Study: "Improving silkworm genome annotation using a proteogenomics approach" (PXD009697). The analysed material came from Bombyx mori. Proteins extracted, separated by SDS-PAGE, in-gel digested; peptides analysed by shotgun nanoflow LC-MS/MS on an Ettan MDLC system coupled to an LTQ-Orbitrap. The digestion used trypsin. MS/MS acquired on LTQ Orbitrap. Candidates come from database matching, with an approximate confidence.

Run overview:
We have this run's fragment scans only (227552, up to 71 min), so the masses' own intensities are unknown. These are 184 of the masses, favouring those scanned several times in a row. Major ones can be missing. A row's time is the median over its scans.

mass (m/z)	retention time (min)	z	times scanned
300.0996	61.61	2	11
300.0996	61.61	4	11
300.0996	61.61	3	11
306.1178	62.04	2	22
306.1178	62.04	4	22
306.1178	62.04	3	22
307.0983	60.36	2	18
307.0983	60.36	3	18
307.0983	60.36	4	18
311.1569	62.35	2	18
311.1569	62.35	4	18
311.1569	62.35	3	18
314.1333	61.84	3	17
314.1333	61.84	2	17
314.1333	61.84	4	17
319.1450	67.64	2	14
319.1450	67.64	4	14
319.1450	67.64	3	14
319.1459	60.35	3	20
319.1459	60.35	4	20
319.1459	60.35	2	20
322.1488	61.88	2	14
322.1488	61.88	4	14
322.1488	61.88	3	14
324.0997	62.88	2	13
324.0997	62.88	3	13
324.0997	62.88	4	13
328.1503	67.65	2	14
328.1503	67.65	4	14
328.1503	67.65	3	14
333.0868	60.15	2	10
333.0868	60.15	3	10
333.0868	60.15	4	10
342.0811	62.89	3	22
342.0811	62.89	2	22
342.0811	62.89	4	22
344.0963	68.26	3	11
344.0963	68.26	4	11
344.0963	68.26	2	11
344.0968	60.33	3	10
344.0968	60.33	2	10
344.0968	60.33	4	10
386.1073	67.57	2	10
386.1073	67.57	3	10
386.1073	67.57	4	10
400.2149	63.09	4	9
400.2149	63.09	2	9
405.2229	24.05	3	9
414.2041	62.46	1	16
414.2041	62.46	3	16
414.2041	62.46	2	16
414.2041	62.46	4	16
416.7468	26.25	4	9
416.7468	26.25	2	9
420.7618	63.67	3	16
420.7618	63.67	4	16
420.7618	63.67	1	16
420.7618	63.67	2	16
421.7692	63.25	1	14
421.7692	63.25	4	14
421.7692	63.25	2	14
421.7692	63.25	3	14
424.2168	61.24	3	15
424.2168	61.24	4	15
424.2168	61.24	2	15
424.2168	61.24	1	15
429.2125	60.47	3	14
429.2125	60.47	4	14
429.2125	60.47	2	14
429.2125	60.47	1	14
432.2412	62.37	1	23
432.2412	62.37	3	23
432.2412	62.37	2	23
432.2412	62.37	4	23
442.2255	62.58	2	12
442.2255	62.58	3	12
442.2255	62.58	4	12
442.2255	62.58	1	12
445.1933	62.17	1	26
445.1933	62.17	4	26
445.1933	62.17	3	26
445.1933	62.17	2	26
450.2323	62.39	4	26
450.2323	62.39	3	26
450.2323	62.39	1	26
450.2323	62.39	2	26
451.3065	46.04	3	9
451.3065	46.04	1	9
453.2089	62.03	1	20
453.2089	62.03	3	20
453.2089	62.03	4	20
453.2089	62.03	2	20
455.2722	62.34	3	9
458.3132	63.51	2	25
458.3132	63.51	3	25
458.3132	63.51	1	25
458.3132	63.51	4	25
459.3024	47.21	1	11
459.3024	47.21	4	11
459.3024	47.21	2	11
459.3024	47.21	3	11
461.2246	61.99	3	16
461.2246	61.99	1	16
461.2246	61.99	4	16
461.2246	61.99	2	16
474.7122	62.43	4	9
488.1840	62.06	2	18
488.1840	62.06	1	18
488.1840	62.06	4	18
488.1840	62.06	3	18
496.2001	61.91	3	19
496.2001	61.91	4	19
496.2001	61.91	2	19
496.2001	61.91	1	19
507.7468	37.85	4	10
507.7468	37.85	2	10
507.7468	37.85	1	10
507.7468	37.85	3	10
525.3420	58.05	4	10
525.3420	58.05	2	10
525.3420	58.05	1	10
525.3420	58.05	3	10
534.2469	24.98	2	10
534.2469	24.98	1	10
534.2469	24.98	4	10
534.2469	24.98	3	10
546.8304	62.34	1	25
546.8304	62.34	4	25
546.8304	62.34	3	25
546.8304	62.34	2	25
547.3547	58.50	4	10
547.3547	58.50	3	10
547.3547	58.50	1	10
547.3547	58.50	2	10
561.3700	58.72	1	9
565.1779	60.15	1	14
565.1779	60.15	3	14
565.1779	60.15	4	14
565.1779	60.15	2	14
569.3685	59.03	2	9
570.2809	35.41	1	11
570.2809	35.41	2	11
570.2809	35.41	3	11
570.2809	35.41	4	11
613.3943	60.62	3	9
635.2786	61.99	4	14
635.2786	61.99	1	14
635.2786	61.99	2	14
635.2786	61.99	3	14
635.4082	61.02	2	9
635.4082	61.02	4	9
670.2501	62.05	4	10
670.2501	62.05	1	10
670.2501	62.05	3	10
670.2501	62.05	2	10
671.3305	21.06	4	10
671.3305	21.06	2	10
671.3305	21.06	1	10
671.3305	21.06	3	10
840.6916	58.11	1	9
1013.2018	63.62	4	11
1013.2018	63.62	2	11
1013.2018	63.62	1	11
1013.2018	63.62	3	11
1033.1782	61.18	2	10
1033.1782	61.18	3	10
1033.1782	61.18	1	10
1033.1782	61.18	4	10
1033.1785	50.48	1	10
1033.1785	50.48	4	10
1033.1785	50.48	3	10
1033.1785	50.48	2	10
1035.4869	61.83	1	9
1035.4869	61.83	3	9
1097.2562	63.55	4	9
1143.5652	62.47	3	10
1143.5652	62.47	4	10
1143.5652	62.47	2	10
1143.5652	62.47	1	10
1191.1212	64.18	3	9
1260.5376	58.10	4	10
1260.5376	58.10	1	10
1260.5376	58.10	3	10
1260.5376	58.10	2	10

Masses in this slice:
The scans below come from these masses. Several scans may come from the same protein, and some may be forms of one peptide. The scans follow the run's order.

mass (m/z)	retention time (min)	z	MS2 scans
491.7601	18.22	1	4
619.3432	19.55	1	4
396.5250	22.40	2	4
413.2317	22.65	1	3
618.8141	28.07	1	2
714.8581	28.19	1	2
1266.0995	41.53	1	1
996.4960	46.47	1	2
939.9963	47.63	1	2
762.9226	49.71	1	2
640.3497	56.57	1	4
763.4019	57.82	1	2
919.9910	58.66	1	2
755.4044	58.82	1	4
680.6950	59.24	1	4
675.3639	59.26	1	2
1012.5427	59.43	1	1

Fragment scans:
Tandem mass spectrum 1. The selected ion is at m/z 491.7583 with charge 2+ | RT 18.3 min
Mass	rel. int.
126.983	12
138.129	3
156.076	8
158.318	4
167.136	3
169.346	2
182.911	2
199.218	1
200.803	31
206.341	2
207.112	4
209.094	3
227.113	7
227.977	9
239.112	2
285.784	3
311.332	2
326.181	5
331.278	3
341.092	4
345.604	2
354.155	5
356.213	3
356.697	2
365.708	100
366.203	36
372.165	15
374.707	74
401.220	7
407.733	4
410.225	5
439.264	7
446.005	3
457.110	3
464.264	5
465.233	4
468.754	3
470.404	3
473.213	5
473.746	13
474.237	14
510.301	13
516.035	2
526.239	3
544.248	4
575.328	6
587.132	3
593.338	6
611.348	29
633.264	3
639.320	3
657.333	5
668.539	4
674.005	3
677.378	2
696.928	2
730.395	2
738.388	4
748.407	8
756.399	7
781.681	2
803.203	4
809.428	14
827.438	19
Best match: YAHTAIVAH (99%)
Peak identities: y7 2+ 374.71, y6 611.35, b8 827.44, b3 372.17, b8-H2O 809.43, y5 510.30, y7 748.41, y1 156.08, y2 227.11, b7 756.40, y4 439.26, y8-H2O 2+ 401.22, y6-H2O 593.34, b4 473.21, y3 326.18, b3-H2O 354.16, b6 657.33, y8 2+ 410.23, b5 544.25, a2 207.11, b7-H2O 738.39, b6-H2O 639.32, b5-H2O 526.24, int HT 239.11, y7-H2O 730.40

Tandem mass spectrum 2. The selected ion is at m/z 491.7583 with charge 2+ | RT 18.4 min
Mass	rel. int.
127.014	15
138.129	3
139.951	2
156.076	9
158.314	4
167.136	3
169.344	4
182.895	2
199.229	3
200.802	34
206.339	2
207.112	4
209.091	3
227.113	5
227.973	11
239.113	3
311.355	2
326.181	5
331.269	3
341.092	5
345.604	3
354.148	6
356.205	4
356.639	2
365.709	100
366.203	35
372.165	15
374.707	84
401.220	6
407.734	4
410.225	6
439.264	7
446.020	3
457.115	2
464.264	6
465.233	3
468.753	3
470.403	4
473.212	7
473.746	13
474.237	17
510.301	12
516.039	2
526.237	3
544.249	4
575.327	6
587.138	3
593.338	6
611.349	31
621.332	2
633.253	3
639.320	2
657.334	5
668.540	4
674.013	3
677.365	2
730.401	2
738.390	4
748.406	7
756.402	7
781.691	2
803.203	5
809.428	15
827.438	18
The same precursor as scan 1 and at about the same time. Shared peaks include scan 1's y2, y3, y4, y5, y6, y7, y7 2+ and y8 2+.
Best match: YAHTAIVAH (99%)
Peak identities: y7 2+ 374.71, y6 611.35, b8 827.44, b3 372.17, b8-H2O 809.43, y5 510.30, y1 156.08, y4 439.26, b4 473.21, y7 748.41, b7 756.40, y8 2+ 410.23, y8-H2O 2+ 401.22, y6-H2O 593.34, y2 227.11, b6 657.33, y3 326.18, a2 207.11, b5 544.25, b7-H2O 738.39, b5-H2O 526.24, int HT 239.11, y7-H2O 730.40, b6-H2O 639.32

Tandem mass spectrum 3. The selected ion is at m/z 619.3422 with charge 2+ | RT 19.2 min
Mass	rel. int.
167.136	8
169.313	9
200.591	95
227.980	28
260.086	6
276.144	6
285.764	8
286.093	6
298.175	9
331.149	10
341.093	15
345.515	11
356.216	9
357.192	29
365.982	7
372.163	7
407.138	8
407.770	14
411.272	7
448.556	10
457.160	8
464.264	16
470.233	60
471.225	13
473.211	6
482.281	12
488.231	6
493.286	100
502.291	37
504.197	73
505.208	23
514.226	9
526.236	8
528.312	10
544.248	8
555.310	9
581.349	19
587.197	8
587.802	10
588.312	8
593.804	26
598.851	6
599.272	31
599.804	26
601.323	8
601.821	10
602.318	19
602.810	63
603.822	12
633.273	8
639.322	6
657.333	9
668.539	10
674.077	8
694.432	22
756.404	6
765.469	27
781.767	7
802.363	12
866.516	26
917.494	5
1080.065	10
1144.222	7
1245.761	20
Relative to scan 1, this peptide measures about 255.17 Da heavier. Recurring here: that scan's b3, b4, b5, b6 and b7. Moved by the same mass: scan 1's y2 to 482.28 (y4 here), y3 to 581.35 (y5 here), y4 to 694.43 (y6 here), y5 to 765.47 (y7 here), y6 to 866.52 (y8 here).
Best match: YAHTAIVAHVR (99%)
Peak identities: y9-H2O 2+ 493.29, y9 2+ 502.29, y7 765.47, y8 866.52, y6 694.43, y5 581.35, y4 482.28, b6 657.33, b5 544.25, b5-H2O 526.24, b3 372.16, b4 473.21, b6-H2O 639.32, b7 756.40

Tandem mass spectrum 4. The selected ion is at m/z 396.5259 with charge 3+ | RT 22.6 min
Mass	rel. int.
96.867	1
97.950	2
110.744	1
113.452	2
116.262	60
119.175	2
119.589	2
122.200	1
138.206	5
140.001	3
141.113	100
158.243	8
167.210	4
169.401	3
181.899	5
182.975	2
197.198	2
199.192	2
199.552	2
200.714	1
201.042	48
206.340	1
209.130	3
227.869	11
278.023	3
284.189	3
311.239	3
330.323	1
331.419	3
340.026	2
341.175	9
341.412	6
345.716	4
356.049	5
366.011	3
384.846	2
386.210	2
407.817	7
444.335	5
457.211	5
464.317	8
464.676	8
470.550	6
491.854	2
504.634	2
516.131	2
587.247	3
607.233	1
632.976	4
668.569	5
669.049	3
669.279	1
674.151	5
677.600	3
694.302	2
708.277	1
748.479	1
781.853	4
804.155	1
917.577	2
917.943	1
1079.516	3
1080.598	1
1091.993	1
Best match: none found

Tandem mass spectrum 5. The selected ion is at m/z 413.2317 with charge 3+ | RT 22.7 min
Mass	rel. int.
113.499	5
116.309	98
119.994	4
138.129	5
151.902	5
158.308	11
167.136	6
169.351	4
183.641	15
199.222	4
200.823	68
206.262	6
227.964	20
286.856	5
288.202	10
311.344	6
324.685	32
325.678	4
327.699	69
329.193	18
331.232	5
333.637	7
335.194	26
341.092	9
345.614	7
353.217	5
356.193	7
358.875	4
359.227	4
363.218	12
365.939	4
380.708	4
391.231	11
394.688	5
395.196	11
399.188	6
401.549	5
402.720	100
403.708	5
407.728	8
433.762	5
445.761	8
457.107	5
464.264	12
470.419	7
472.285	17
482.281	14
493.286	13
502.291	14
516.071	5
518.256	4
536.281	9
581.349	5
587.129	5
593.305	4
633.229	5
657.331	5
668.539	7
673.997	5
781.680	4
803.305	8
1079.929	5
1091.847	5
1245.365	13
The same neutral mass as scan 3, at another charge, but 4 min later. Recurring here: that scan's b6, y4, y5 and y9 2+.
Best match: YAHTAIVAHVR (90%)
Peak identities: y9 3+ 335.19, y4 482.28, y9 2+ 502.29, y9-H2O 2+ 493.29, y8 2+ 433.76, y5 581.35, b6 657.33, y10 3+ 358.88

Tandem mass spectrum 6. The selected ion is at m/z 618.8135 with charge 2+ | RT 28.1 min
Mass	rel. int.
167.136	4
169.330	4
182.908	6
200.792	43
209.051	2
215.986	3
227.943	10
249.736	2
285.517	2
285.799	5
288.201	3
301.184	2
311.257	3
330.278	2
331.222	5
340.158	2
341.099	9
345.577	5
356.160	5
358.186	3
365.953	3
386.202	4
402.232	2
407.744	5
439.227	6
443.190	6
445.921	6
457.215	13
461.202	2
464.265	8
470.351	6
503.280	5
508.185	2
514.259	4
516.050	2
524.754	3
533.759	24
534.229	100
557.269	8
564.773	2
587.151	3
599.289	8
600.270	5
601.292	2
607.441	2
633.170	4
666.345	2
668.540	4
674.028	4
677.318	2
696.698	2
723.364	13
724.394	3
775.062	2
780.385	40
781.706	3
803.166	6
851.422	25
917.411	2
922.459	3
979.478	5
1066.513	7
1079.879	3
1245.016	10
Best match: AVSGAAGGYTTGPK (99%)
Peak identities: y8 780.39, y9 851.42, y12 2+ 533.76, y7 723.36, y12 1066.51, b6-H2O 439.23, y11 979.48, y5 503.28, b5 386.20, b7 514.26, y12-H2O 2+ 524.75, y10 922.46, y3 301.18, y6 666.35, y4 402.23

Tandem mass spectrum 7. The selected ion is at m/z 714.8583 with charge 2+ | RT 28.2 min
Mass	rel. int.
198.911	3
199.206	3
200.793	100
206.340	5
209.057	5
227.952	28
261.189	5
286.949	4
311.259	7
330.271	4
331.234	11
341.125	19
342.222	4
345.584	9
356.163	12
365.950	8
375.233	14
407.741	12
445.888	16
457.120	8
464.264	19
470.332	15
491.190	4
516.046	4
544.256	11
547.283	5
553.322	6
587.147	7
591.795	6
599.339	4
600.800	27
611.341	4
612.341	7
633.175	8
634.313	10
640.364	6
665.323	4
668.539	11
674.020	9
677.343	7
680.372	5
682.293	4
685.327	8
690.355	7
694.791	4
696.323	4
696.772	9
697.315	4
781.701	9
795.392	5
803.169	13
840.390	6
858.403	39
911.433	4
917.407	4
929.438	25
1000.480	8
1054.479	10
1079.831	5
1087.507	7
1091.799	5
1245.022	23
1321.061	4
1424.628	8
Best match: VQ[Deamidated]LSAAHSSGDVTR (99%)
Peak identities: y8 858.40, y12 2+ 600.80, y9 929.44, y3 375.23, y11 2+ 544.26, y6 634.31, b11 1054.48, y10 1000.48, y11 1087.51, b7-H2O 690.36, y12-H2O 2+ 591.80, y8-H2O 840.39, y5 547.28, b8 795.39, y13 2+ 665.32, y9-H2O 911.43

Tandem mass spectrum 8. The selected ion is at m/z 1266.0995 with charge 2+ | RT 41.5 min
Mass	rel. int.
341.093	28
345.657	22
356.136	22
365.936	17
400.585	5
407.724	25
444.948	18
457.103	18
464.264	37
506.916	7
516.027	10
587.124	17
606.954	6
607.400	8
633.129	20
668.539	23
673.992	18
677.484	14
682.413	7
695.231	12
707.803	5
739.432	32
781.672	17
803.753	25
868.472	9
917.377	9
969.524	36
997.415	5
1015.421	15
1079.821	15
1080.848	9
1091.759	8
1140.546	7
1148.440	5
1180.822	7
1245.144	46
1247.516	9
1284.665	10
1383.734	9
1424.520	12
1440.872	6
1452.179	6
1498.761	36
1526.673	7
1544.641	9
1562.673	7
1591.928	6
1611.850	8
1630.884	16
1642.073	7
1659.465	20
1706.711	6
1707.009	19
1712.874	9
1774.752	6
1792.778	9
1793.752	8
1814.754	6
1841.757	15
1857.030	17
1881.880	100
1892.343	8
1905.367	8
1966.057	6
Best match: SDDAETEATLDVDTVTEGPVQ[Deamidated]PIK (80%) or none of these (20%)
Peak identities: y14 1498.76, y9 969.52, y7 739.43, b10-H2O 1015.42, y12 1284.67, y13 1383.73, b15-H2O 1544.64, y8 868.47, y16 1712.87, b17 1792.78, b12 1247.52, y15 1611.85, b15 1562.67, y6 682.41, b17-H2O 1774.75, b11 1148.44

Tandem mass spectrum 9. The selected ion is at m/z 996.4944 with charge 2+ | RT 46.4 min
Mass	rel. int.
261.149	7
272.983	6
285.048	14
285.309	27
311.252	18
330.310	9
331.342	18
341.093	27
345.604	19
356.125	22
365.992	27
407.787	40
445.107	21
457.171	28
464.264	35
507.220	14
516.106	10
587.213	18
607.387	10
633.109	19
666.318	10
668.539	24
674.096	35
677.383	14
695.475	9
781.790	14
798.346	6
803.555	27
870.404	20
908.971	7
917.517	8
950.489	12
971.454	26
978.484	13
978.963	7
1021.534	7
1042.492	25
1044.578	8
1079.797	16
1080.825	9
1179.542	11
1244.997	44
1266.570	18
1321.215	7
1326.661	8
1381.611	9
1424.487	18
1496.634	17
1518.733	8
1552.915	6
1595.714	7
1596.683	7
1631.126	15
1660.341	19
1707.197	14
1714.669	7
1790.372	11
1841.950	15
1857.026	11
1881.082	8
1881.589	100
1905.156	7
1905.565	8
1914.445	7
Best match: ALLVVDDSHATGFFGETGR (99%)
Peak identities: y9 971.45, y10 1042.49, y8 870.40, y12 1266.57, y14 1496.63, b9 950.49, y11 1179.54, y6 666.32, y13 1381.61, b13 1326.66, b10 1021.53, y15 1595.71, y15 2+ 798.35

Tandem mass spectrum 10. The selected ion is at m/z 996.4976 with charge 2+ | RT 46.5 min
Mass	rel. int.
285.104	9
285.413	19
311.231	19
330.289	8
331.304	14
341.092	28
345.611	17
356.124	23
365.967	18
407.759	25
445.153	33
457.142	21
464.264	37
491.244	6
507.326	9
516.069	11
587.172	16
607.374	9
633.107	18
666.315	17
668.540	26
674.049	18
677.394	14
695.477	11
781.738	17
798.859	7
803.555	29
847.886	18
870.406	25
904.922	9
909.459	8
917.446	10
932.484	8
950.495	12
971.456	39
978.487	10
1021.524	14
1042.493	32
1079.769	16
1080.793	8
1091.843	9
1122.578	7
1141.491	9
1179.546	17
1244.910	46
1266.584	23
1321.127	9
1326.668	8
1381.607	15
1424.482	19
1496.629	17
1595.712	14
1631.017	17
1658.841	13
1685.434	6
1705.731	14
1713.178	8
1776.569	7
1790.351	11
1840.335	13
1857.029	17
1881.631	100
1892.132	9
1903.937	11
Same precursor as scan 9 and at about the same time. The peaks in common include that scan's y8, y9, y10, y11, y12, y13, y14 and y15.
Best match: ALLVVDDSHATGFFGETGR (99%)
Peak identities: y9 971.46, y10 1042.49, y8 870.41, y12 1266.58, y16 2+ 847.89, y14 1496.63, y6 666.32, y11 1179.55, y13 1381.61, b10 1021.52, y15 1595.71, b9 950.50, y18-NH3 1903.94, b9-H2O 932.48, b13 1326.67, b11 1122.58

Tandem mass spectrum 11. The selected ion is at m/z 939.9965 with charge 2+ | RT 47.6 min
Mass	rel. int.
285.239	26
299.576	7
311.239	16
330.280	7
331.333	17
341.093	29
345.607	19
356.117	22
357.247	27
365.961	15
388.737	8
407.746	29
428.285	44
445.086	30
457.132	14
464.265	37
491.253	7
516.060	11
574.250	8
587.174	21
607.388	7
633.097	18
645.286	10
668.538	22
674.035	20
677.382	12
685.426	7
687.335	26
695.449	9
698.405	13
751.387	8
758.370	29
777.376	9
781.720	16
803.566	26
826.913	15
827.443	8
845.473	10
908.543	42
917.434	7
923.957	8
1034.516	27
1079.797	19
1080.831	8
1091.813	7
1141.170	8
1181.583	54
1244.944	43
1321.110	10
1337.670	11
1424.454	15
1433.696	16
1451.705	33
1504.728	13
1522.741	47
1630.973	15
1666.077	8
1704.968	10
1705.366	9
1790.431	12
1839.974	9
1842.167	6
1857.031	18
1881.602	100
Best match: LIVTDGVFSM[Oxidation]DGTVAPIK (90%)
Peak identities: y11 1181.58, b15 1522.74, y4 428.29, b14 1451.71, y10 1034.52, y3 357.25, b14-H2O 1433.70, y16 2+ 826.91, b7 698.41, b15-H2O 1504.73, y13 1337.67, b8 845.47, y15 2+ 777.38, y7 685.43

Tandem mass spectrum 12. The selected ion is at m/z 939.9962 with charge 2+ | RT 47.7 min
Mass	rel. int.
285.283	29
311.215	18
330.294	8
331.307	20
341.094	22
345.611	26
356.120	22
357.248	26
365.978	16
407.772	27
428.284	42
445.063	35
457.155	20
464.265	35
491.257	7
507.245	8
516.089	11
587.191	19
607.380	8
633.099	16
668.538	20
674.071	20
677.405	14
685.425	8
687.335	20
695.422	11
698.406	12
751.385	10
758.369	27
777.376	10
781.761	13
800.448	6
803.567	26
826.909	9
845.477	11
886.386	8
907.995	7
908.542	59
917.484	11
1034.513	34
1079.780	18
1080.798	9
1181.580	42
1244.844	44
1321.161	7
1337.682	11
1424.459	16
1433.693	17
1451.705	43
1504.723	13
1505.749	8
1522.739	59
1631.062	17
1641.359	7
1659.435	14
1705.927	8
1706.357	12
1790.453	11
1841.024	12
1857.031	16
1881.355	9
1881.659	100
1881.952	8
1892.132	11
The same precursor as scan 11 and at about the same time. Shared peaks include that scan's y3, y4, y7, y10, y11, y13, y15 2+ and y16 2+.
Best match: LIVTDGVFSM[Oxidation]DGTVAPIK (99%)
Peak identities: b15 1522.74, b14 1451.71, y4 428.28, y11 1181.58, y10 1034.51, y3 357.25, b14-H2O 1433.69, b15-H2O 1504.72, b7 698.41, b8 845.48, y13 1337.68, y15 2+ 777.38, y16 2+ 826.91, y7 685.43, prec-CH4SO 2+ 908.00, y8 800.45

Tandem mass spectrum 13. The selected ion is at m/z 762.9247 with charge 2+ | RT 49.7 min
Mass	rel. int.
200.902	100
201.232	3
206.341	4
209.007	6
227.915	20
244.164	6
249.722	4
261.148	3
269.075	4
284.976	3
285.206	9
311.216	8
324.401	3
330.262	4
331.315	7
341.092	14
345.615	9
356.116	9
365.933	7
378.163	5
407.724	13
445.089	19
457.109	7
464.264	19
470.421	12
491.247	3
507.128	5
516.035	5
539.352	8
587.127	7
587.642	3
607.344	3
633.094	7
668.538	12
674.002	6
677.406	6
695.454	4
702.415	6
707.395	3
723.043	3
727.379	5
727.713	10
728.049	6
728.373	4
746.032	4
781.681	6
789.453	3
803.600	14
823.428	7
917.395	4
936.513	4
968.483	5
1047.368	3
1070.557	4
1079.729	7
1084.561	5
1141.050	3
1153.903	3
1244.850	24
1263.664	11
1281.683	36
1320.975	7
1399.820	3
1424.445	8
Best match: GVYVVAFSYPVVPK (40%) or none of these (60%)
Peak identities: b12 1281.68, b12-H2O 1263.66, y5 539.35, b8 823.43, y2 244.16, y6 702.42, b9-H2O 968.48, y8 936.51, y7 789.45

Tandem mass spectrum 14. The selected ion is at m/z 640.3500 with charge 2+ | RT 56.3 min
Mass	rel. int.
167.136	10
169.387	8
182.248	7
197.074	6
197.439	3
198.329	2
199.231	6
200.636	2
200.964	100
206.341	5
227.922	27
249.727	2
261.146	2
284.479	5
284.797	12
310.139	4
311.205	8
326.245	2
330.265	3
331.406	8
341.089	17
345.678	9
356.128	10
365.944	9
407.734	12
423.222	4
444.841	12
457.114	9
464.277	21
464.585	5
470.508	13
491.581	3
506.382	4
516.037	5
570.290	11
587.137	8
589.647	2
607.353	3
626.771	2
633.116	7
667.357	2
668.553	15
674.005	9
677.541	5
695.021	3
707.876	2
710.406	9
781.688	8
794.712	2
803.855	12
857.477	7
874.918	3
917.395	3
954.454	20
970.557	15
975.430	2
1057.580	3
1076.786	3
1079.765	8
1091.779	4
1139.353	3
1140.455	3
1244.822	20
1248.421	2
Best match: VLLPDTAFISGF (75%) or none of these (25%)
Peak identities: y9 954.45, b9 970.56, y5 570.29, b7 710.41, b8 857.48, y4 423.22, y3 310.14, b10 1057.58, b3 326.25

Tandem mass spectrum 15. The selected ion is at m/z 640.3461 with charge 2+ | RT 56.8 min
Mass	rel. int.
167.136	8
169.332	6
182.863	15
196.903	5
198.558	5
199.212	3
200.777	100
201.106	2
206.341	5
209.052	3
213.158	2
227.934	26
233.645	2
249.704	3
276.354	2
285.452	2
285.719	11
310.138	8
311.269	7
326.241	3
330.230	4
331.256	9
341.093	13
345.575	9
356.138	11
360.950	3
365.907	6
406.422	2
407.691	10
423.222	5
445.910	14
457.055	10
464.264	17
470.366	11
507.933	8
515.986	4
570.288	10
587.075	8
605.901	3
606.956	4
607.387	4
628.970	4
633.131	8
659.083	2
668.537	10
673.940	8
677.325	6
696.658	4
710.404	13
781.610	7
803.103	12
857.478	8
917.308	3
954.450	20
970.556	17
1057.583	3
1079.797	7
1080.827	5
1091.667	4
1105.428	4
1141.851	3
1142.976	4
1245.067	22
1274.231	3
Best match: VLLPDTAFISGF (99%)
Peak identities: y9 954.45, b9 970.56, b7 710.40, y5 570.29, b8 857.48, y3 310.14, y4 423.22, b3 326.24, b10 1057.58, b2 213.16

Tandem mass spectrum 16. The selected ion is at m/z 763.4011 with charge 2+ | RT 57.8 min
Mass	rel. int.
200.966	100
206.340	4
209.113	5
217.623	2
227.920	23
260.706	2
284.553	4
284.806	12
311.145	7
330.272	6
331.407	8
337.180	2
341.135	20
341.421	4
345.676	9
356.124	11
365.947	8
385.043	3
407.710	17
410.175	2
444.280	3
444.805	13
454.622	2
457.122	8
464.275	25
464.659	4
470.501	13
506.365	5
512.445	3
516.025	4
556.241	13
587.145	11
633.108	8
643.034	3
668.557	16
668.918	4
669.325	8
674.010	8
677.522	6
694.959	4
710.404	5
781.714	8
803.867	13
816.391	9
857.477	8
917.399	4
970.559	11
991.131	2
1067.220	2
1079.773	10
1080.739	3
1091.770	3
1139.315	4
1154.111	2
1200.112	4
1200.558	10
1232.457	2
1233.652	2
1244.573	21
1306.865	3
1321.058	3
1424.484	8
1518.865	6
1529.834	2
Compared with scan 15, the neutral mass is about 246.11 Da heavier. The peaks in common include scan 15's b7, b8 and b9. Shifted by that mass: scan 15's y3 to 556.24 (y5 here), y4 to 669.33 (y6 here), y5 to 816.39 (y7 here), y9 to 1200.56 (y11 here).
Best match: VLLPDTAFISGFVM[Oxidation] (70%) or none of these (30%)
Peak identities: y5 556.24, b9 970.56, y11 1200.56, y7 816.39, y6 669.33, b8 857.48, b7 710.40

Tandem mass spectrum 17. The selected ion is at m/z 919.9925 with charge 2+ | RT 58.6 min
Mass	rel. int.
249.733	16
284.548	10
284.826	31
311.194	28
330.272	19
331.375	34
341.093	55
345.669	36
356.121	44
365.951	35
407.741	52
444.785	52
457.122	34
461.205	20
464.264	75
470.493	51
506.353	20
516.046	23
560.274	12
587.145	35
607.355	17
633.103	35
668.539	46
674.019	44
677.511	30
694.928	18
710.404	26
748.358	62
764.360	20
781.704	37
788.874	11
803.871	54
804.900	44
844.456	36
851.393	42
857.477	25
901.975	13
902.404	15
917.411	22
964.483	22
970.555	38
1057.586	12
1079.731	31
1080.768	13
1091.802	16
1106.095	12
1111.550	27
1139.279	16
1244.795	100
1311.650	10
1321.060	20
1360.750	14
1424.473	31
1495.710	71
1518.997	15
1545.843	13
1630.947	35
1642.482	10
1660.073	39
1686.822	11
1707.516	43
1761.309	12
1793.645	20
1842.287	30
Relative to scan 15, the neutral mass is about 559.29 Da heavier. Shared peaks include that scan's b7, b8, b9 and b10.
Best match: VLLPDTAFISGFVMTLD (75%) or none of these (25%)
Peak identities: y14-H2O 1495.71, y8-H2O 851.39, b9 970.56, y10-H2O 1111.55, b7 710.40, b8 857.48, y9-H2O 964.48, y4-H2O 461.21, y7-H2O 764.36, b13 1360.75, b10 1057.59, y5-H2O 560.27

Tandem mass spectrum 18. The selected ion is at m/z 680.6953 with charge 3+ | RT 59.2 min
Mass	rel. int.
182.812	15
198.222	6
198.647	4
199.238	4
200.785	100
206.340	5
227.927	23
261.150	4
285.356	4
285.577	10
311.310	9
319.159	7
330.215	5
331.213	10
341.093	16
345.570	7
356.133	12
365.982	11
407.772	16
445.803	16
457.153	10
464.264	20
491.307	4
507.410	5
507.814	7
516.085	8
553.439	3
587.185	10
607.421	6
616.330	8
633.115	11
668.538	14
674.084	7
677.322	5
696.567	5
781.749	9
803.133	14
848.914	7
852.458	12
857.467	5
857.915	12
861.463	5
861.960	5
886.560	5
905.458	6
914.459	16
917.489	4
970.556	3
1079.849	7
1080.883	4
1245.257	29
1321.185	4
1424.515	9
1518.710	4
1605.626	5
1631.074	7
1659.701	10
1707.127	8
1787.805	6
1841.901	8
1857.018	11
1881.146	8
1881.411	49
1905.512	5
Best match: VLLPDTAFISGFVM[Oxidation]TLDGK (45%) or none of these (55%)
Peak identities: y17 2+ 914.46, y16 2+ 857.92, y6-CH4SO 616.33, y3 319.16, y16-H2O 2+ 848.91, y17-H2O 2+ 905.46, b8 857.47, b9 970.56

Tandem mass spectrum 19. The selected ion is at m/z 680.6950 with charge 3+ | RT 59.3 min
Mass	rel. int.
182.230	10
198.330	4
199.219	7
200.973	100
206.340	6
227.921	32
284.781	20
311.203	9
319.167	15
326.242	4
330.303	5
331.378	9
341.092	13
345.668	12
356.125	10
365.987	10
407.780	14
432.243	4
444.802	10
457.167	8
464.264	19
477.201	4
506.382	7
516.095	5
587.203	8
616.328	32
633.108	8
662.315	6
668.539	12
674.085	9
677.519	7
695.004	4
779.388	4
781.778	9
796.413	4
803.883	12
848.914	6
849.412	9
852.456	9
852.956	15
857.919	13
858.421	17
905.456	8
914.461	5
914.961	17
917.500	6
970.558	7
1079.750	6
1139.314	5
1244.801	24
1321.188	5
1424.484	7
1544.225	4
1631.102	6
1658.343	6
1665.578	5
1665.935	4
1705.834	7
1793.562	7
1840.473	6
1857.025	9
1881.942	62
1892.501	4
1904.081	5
Best match: VLLPDTAFISGFVM[Oxidation]TLDGK (80%) or none of these (20%)
Peak identities: y6-CH4SO 616.33, y16 2+ isotope 858.42, y16 2+ 857.92, y16-NH3 2+ 849.41, y17-H2O 2+ 905.46, b9 970.56, y6-H2O 662.32, y16-H2O 2+ 848.91, y17 2+ 914.46, b3 326.24, y4 432.24, y7 779.39

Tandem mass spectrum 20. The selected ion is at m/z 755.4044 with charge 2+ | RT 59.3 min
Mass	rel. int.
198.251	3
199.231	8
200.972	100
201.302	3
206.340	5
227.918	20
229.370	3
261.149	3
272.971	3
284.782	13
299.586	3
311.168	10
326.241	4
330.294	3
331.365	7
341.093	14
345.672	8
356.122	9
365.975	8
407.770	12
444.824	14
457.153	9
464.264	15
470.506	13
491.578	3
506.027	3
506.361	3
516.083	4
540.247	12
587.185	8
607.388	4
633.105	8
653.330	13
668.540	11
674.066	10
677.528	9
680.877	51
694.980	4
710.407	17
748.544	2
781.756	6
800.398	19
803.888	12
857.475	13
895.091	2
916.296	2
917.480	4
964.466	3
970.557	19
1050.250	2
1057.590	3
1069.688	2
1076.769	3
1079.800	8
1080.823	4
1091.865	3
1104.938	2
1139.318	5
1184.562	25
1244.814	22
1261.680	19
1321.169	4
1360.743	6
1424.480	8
Against scan 15, this peptide measures about 230.12 Da heavier. Recurring here: scan 15's b3, b7, b8, b9 and b10. Shifted by that mass: that scan's y3 to 540.25 (y5 here), y4 to 653.33 (y6 here), y5 to 800.40 (y7 here), y9 to 1184.56 (y11 here).
Best match: VLLPDTAFISGFVM (99%)
Peak identities: y11 1184.56, b9 970.56, y7 800.40, b12 1261.68, b7 710.41, y6 653.33, b8 857.48, y5 540.25, b13 1360.74, b3 326.24, b10 1057.59

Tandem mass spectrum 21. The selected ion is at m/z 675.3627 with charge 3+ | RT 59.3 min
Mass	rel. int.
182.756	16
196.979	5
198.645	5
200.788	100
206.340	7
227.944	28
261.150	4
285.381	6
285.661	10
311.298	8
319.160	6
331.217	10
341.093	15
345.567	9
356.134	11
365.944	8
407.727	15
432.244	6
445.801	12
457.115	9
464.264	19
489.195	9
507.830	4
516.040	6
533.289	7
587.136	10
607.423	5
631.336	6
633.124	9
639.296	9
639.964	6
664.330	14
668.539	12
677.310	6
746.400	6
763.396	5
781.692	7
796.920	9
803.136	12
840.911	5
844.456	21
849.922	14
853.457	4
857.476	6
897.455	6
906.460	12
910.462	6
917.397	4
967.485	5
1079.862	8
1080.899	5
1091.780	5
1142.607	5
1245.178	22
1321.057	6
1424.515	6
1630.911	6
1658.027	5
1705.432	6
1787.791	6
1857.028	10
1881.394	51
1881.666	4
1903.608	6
Best match: VLLPDTAFISGFVMTLDGK (90%)
Peak identities: y16 2+ 849.92, y6 664.33, y17 2+ 906.46, y5 533.29, y3 319.16, b8 857.48, y4 432.24, y17-H2O 2+ 897.46, y8 910.46, y9 967.49, y16-H2O 2+ 840.91, y7 763.40

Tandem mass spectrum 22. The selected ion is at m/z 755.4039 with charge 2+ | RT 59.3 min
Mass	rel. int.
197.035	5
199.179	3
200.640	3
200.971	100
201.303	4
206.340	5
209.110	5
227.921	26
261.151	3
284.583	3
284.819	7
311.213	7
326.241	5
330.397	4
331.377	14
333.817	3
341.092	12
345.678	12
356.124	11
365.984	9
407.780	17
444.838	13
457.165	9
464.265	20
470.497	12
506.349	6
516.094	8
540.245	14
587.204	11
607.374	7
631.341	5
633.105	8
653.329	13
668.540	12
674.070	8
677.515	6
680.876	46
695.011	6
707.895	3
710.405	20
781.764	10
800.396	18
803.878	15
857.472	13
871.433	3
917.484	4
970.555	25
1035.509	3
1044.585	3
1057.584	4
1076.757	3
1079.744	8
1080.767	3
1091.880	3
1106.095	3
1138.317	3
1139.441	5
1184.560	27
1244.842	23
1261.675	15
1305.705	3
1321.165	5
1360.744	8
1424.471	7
Same precursor as scan 20 and at about the same time. Shared peaks include scan 20's b9, b10, b12, b13, y5, y6, y7 and y11.
Best match: VLLPDTAFISGFVM (99%)
Peak identities: y11 1184.56, b9 970.56, b7 710.41, y7 800.40, b12 1261.68, y5 540.25, b8 857.47, y6 653.33, b13 1360.74, b3 326.24, b10 1057.58, y8 871.43

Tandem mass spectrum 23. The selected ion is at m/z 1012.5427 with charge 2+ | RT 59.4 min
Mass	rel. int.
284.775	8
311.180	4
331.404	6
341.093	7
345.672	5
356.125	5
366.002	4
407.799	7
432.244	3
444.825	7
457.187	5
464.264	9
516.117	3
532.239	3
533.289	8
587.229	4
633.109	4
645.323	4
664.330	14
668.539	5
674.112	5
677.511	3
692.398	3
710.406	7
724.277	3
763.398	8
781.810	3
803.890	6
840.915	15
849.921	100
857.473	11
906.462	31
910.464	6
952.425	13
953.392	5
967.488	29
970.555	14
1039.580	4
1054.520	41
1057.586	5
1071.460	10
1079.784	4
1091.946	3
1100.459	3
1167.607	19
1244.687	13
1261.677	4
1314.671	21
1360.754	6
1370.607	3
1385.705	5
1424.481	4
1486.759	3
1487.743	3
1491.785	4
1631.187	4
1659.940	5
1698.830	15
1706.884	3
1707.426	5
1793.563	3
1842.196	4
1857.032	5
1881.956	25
Same neutral mass as scan 21, at another charge and at about the same time. Shared peaks include scan 21's y4, y5, y6, y7, y8, y9, y16 2+ and y17 2+.
Best match: VLLPDTAFISGFVMTLDGK (99%)
Peak identities: y16 2+ 849.92, y10 1054.52, y17 2+ 906.46, y9 967.49, y12 1314.67, y11 1167.61, y16-H2O 2+ 840.92, y16 1698.83, b9 970.56, y6 664.33, b8 857.47, y5 533.29, y7 763.40, b7 710.41, b13 1360.75, y8 910.46, b10 1057.59, y13 1385.71, b14 1491.79, int PDTAFI 645.32, b12 1261.68, b10-H2O 1039.58, b7-H2O 692.40, y14 1486.76, y4 432.24, int PDTAF 532.24

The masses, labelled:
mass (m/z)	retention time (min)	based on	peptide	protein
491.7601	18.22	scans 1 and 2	YAHTAIVAH	Inter-alpha-trypsin inhibitor heavy chain H4-like (A0A8R2HM57)
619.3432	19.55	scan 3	YAHTAIVAHVR	Inter-alpha-trypsin inhibitor heavy chain H4-like (A0A8R2HM57)
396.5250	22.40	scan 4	unassigned	-
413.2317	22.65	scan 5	YAHTAIVAHVR	Inter-alpha-trypsin inhibitor heavy chain H4-like (A0A8R2HM57)
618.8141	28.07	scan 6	AVSGAAGGYTTGPK	Aminotransferase class I/classII large domain-containing protein (A0A8R2DNV7)
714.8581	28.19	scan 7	VQ[Deamidated]LSAAHSSGDVTR	Aminotransferase class I/classII large domain-containing protein (A0A8R2DNV7)
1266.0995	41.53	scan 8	SDDAETEATLDVDTVTEGPVQ[Deamidated]PIK (uncertain)	Inter-alpha-trypsin inhibitor heavy chain H4-like (A0A8R2HM57), if the peptide is right
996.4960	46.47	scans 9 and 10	ALLVVDDSHATGFFGETGR	Aminotransferase class I/classII large domain-containing protein (A0A8R2DNV7)
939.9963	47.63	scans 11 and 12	LIVTDGVFSM[Oxidation]DGTVAPIK	Aminotransferase class I/classII large domain-containing protein (A0A8R2DNV7)
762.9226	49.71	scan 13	GVYVVAFSYPVVPK (only a guess)	Aminotransferase class I/classII large domain-containing protein (A0A8R2DNV7), if the peptide is right
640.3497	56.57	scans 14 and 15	VLLPDTAFISGF	Inter-alpha-trypsin inhibitor heavy chain H4-like (A0A8R2HM57)
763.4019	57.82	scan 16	VLLPDTAFISGFVM[Oxidation] (uncertain)	Inter-alpha-trypsin inhibitor heavy chain H4-like (A0A8R2HM57), if the peptide is right
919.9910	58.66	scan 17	VLLPDTAFISGFVMTLD (uncertain)	Inter-alpha-trypsin inhibitor heavy chain H4-like (A0A8R2HM57), if the peptide is right
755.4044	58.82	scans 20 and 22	VLLPDTAFISGFVM	Inter-alpha-trypsin inhibitor heavy chain H4-like (A0A8R2HM57)
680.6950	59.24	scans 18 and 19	VLLPDTAFISGFVM[Oxidation]TLDGK (uncertain)	Inter-alpha-trypsin inhibitor heavy chain H4-like (A0A8R2HM57), if the peptide is right
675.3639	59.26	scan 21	VLLPDTAFISGFVMTLDGK	Inter-alpha-trypsin inhibitor heavy chain H4-like (A0A8R2HM57)
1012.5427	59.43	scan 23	VLLPDTAFISGFVMTLDGK	Inter-alpha-trypsin inhibitor heavy chain H4-like (A0A8R2HM57)

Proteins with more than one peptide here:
- Scans 1, 2, 3, 5, 15, 20, 21, 22 and 23: 5 peptides of Inter-alpha-trypsin inhibitor heavy chain H4-like (A0A8R2HM57). These scans cover residues 73-83 and 96-114 of its 898 residues. Scans 8, 14, 16, 17, 18 and 19 may belong here too.
- Scans 6, 7, 9, 10, 11 and 12: 4 peptides of Aminotransferase class I/classII large domain-containing protein (A0A8R2DNV7). These scans cover residues 204-221, 232-250, 272-285 and 396-409 of its 426 residues. Scan 13 may belong here too.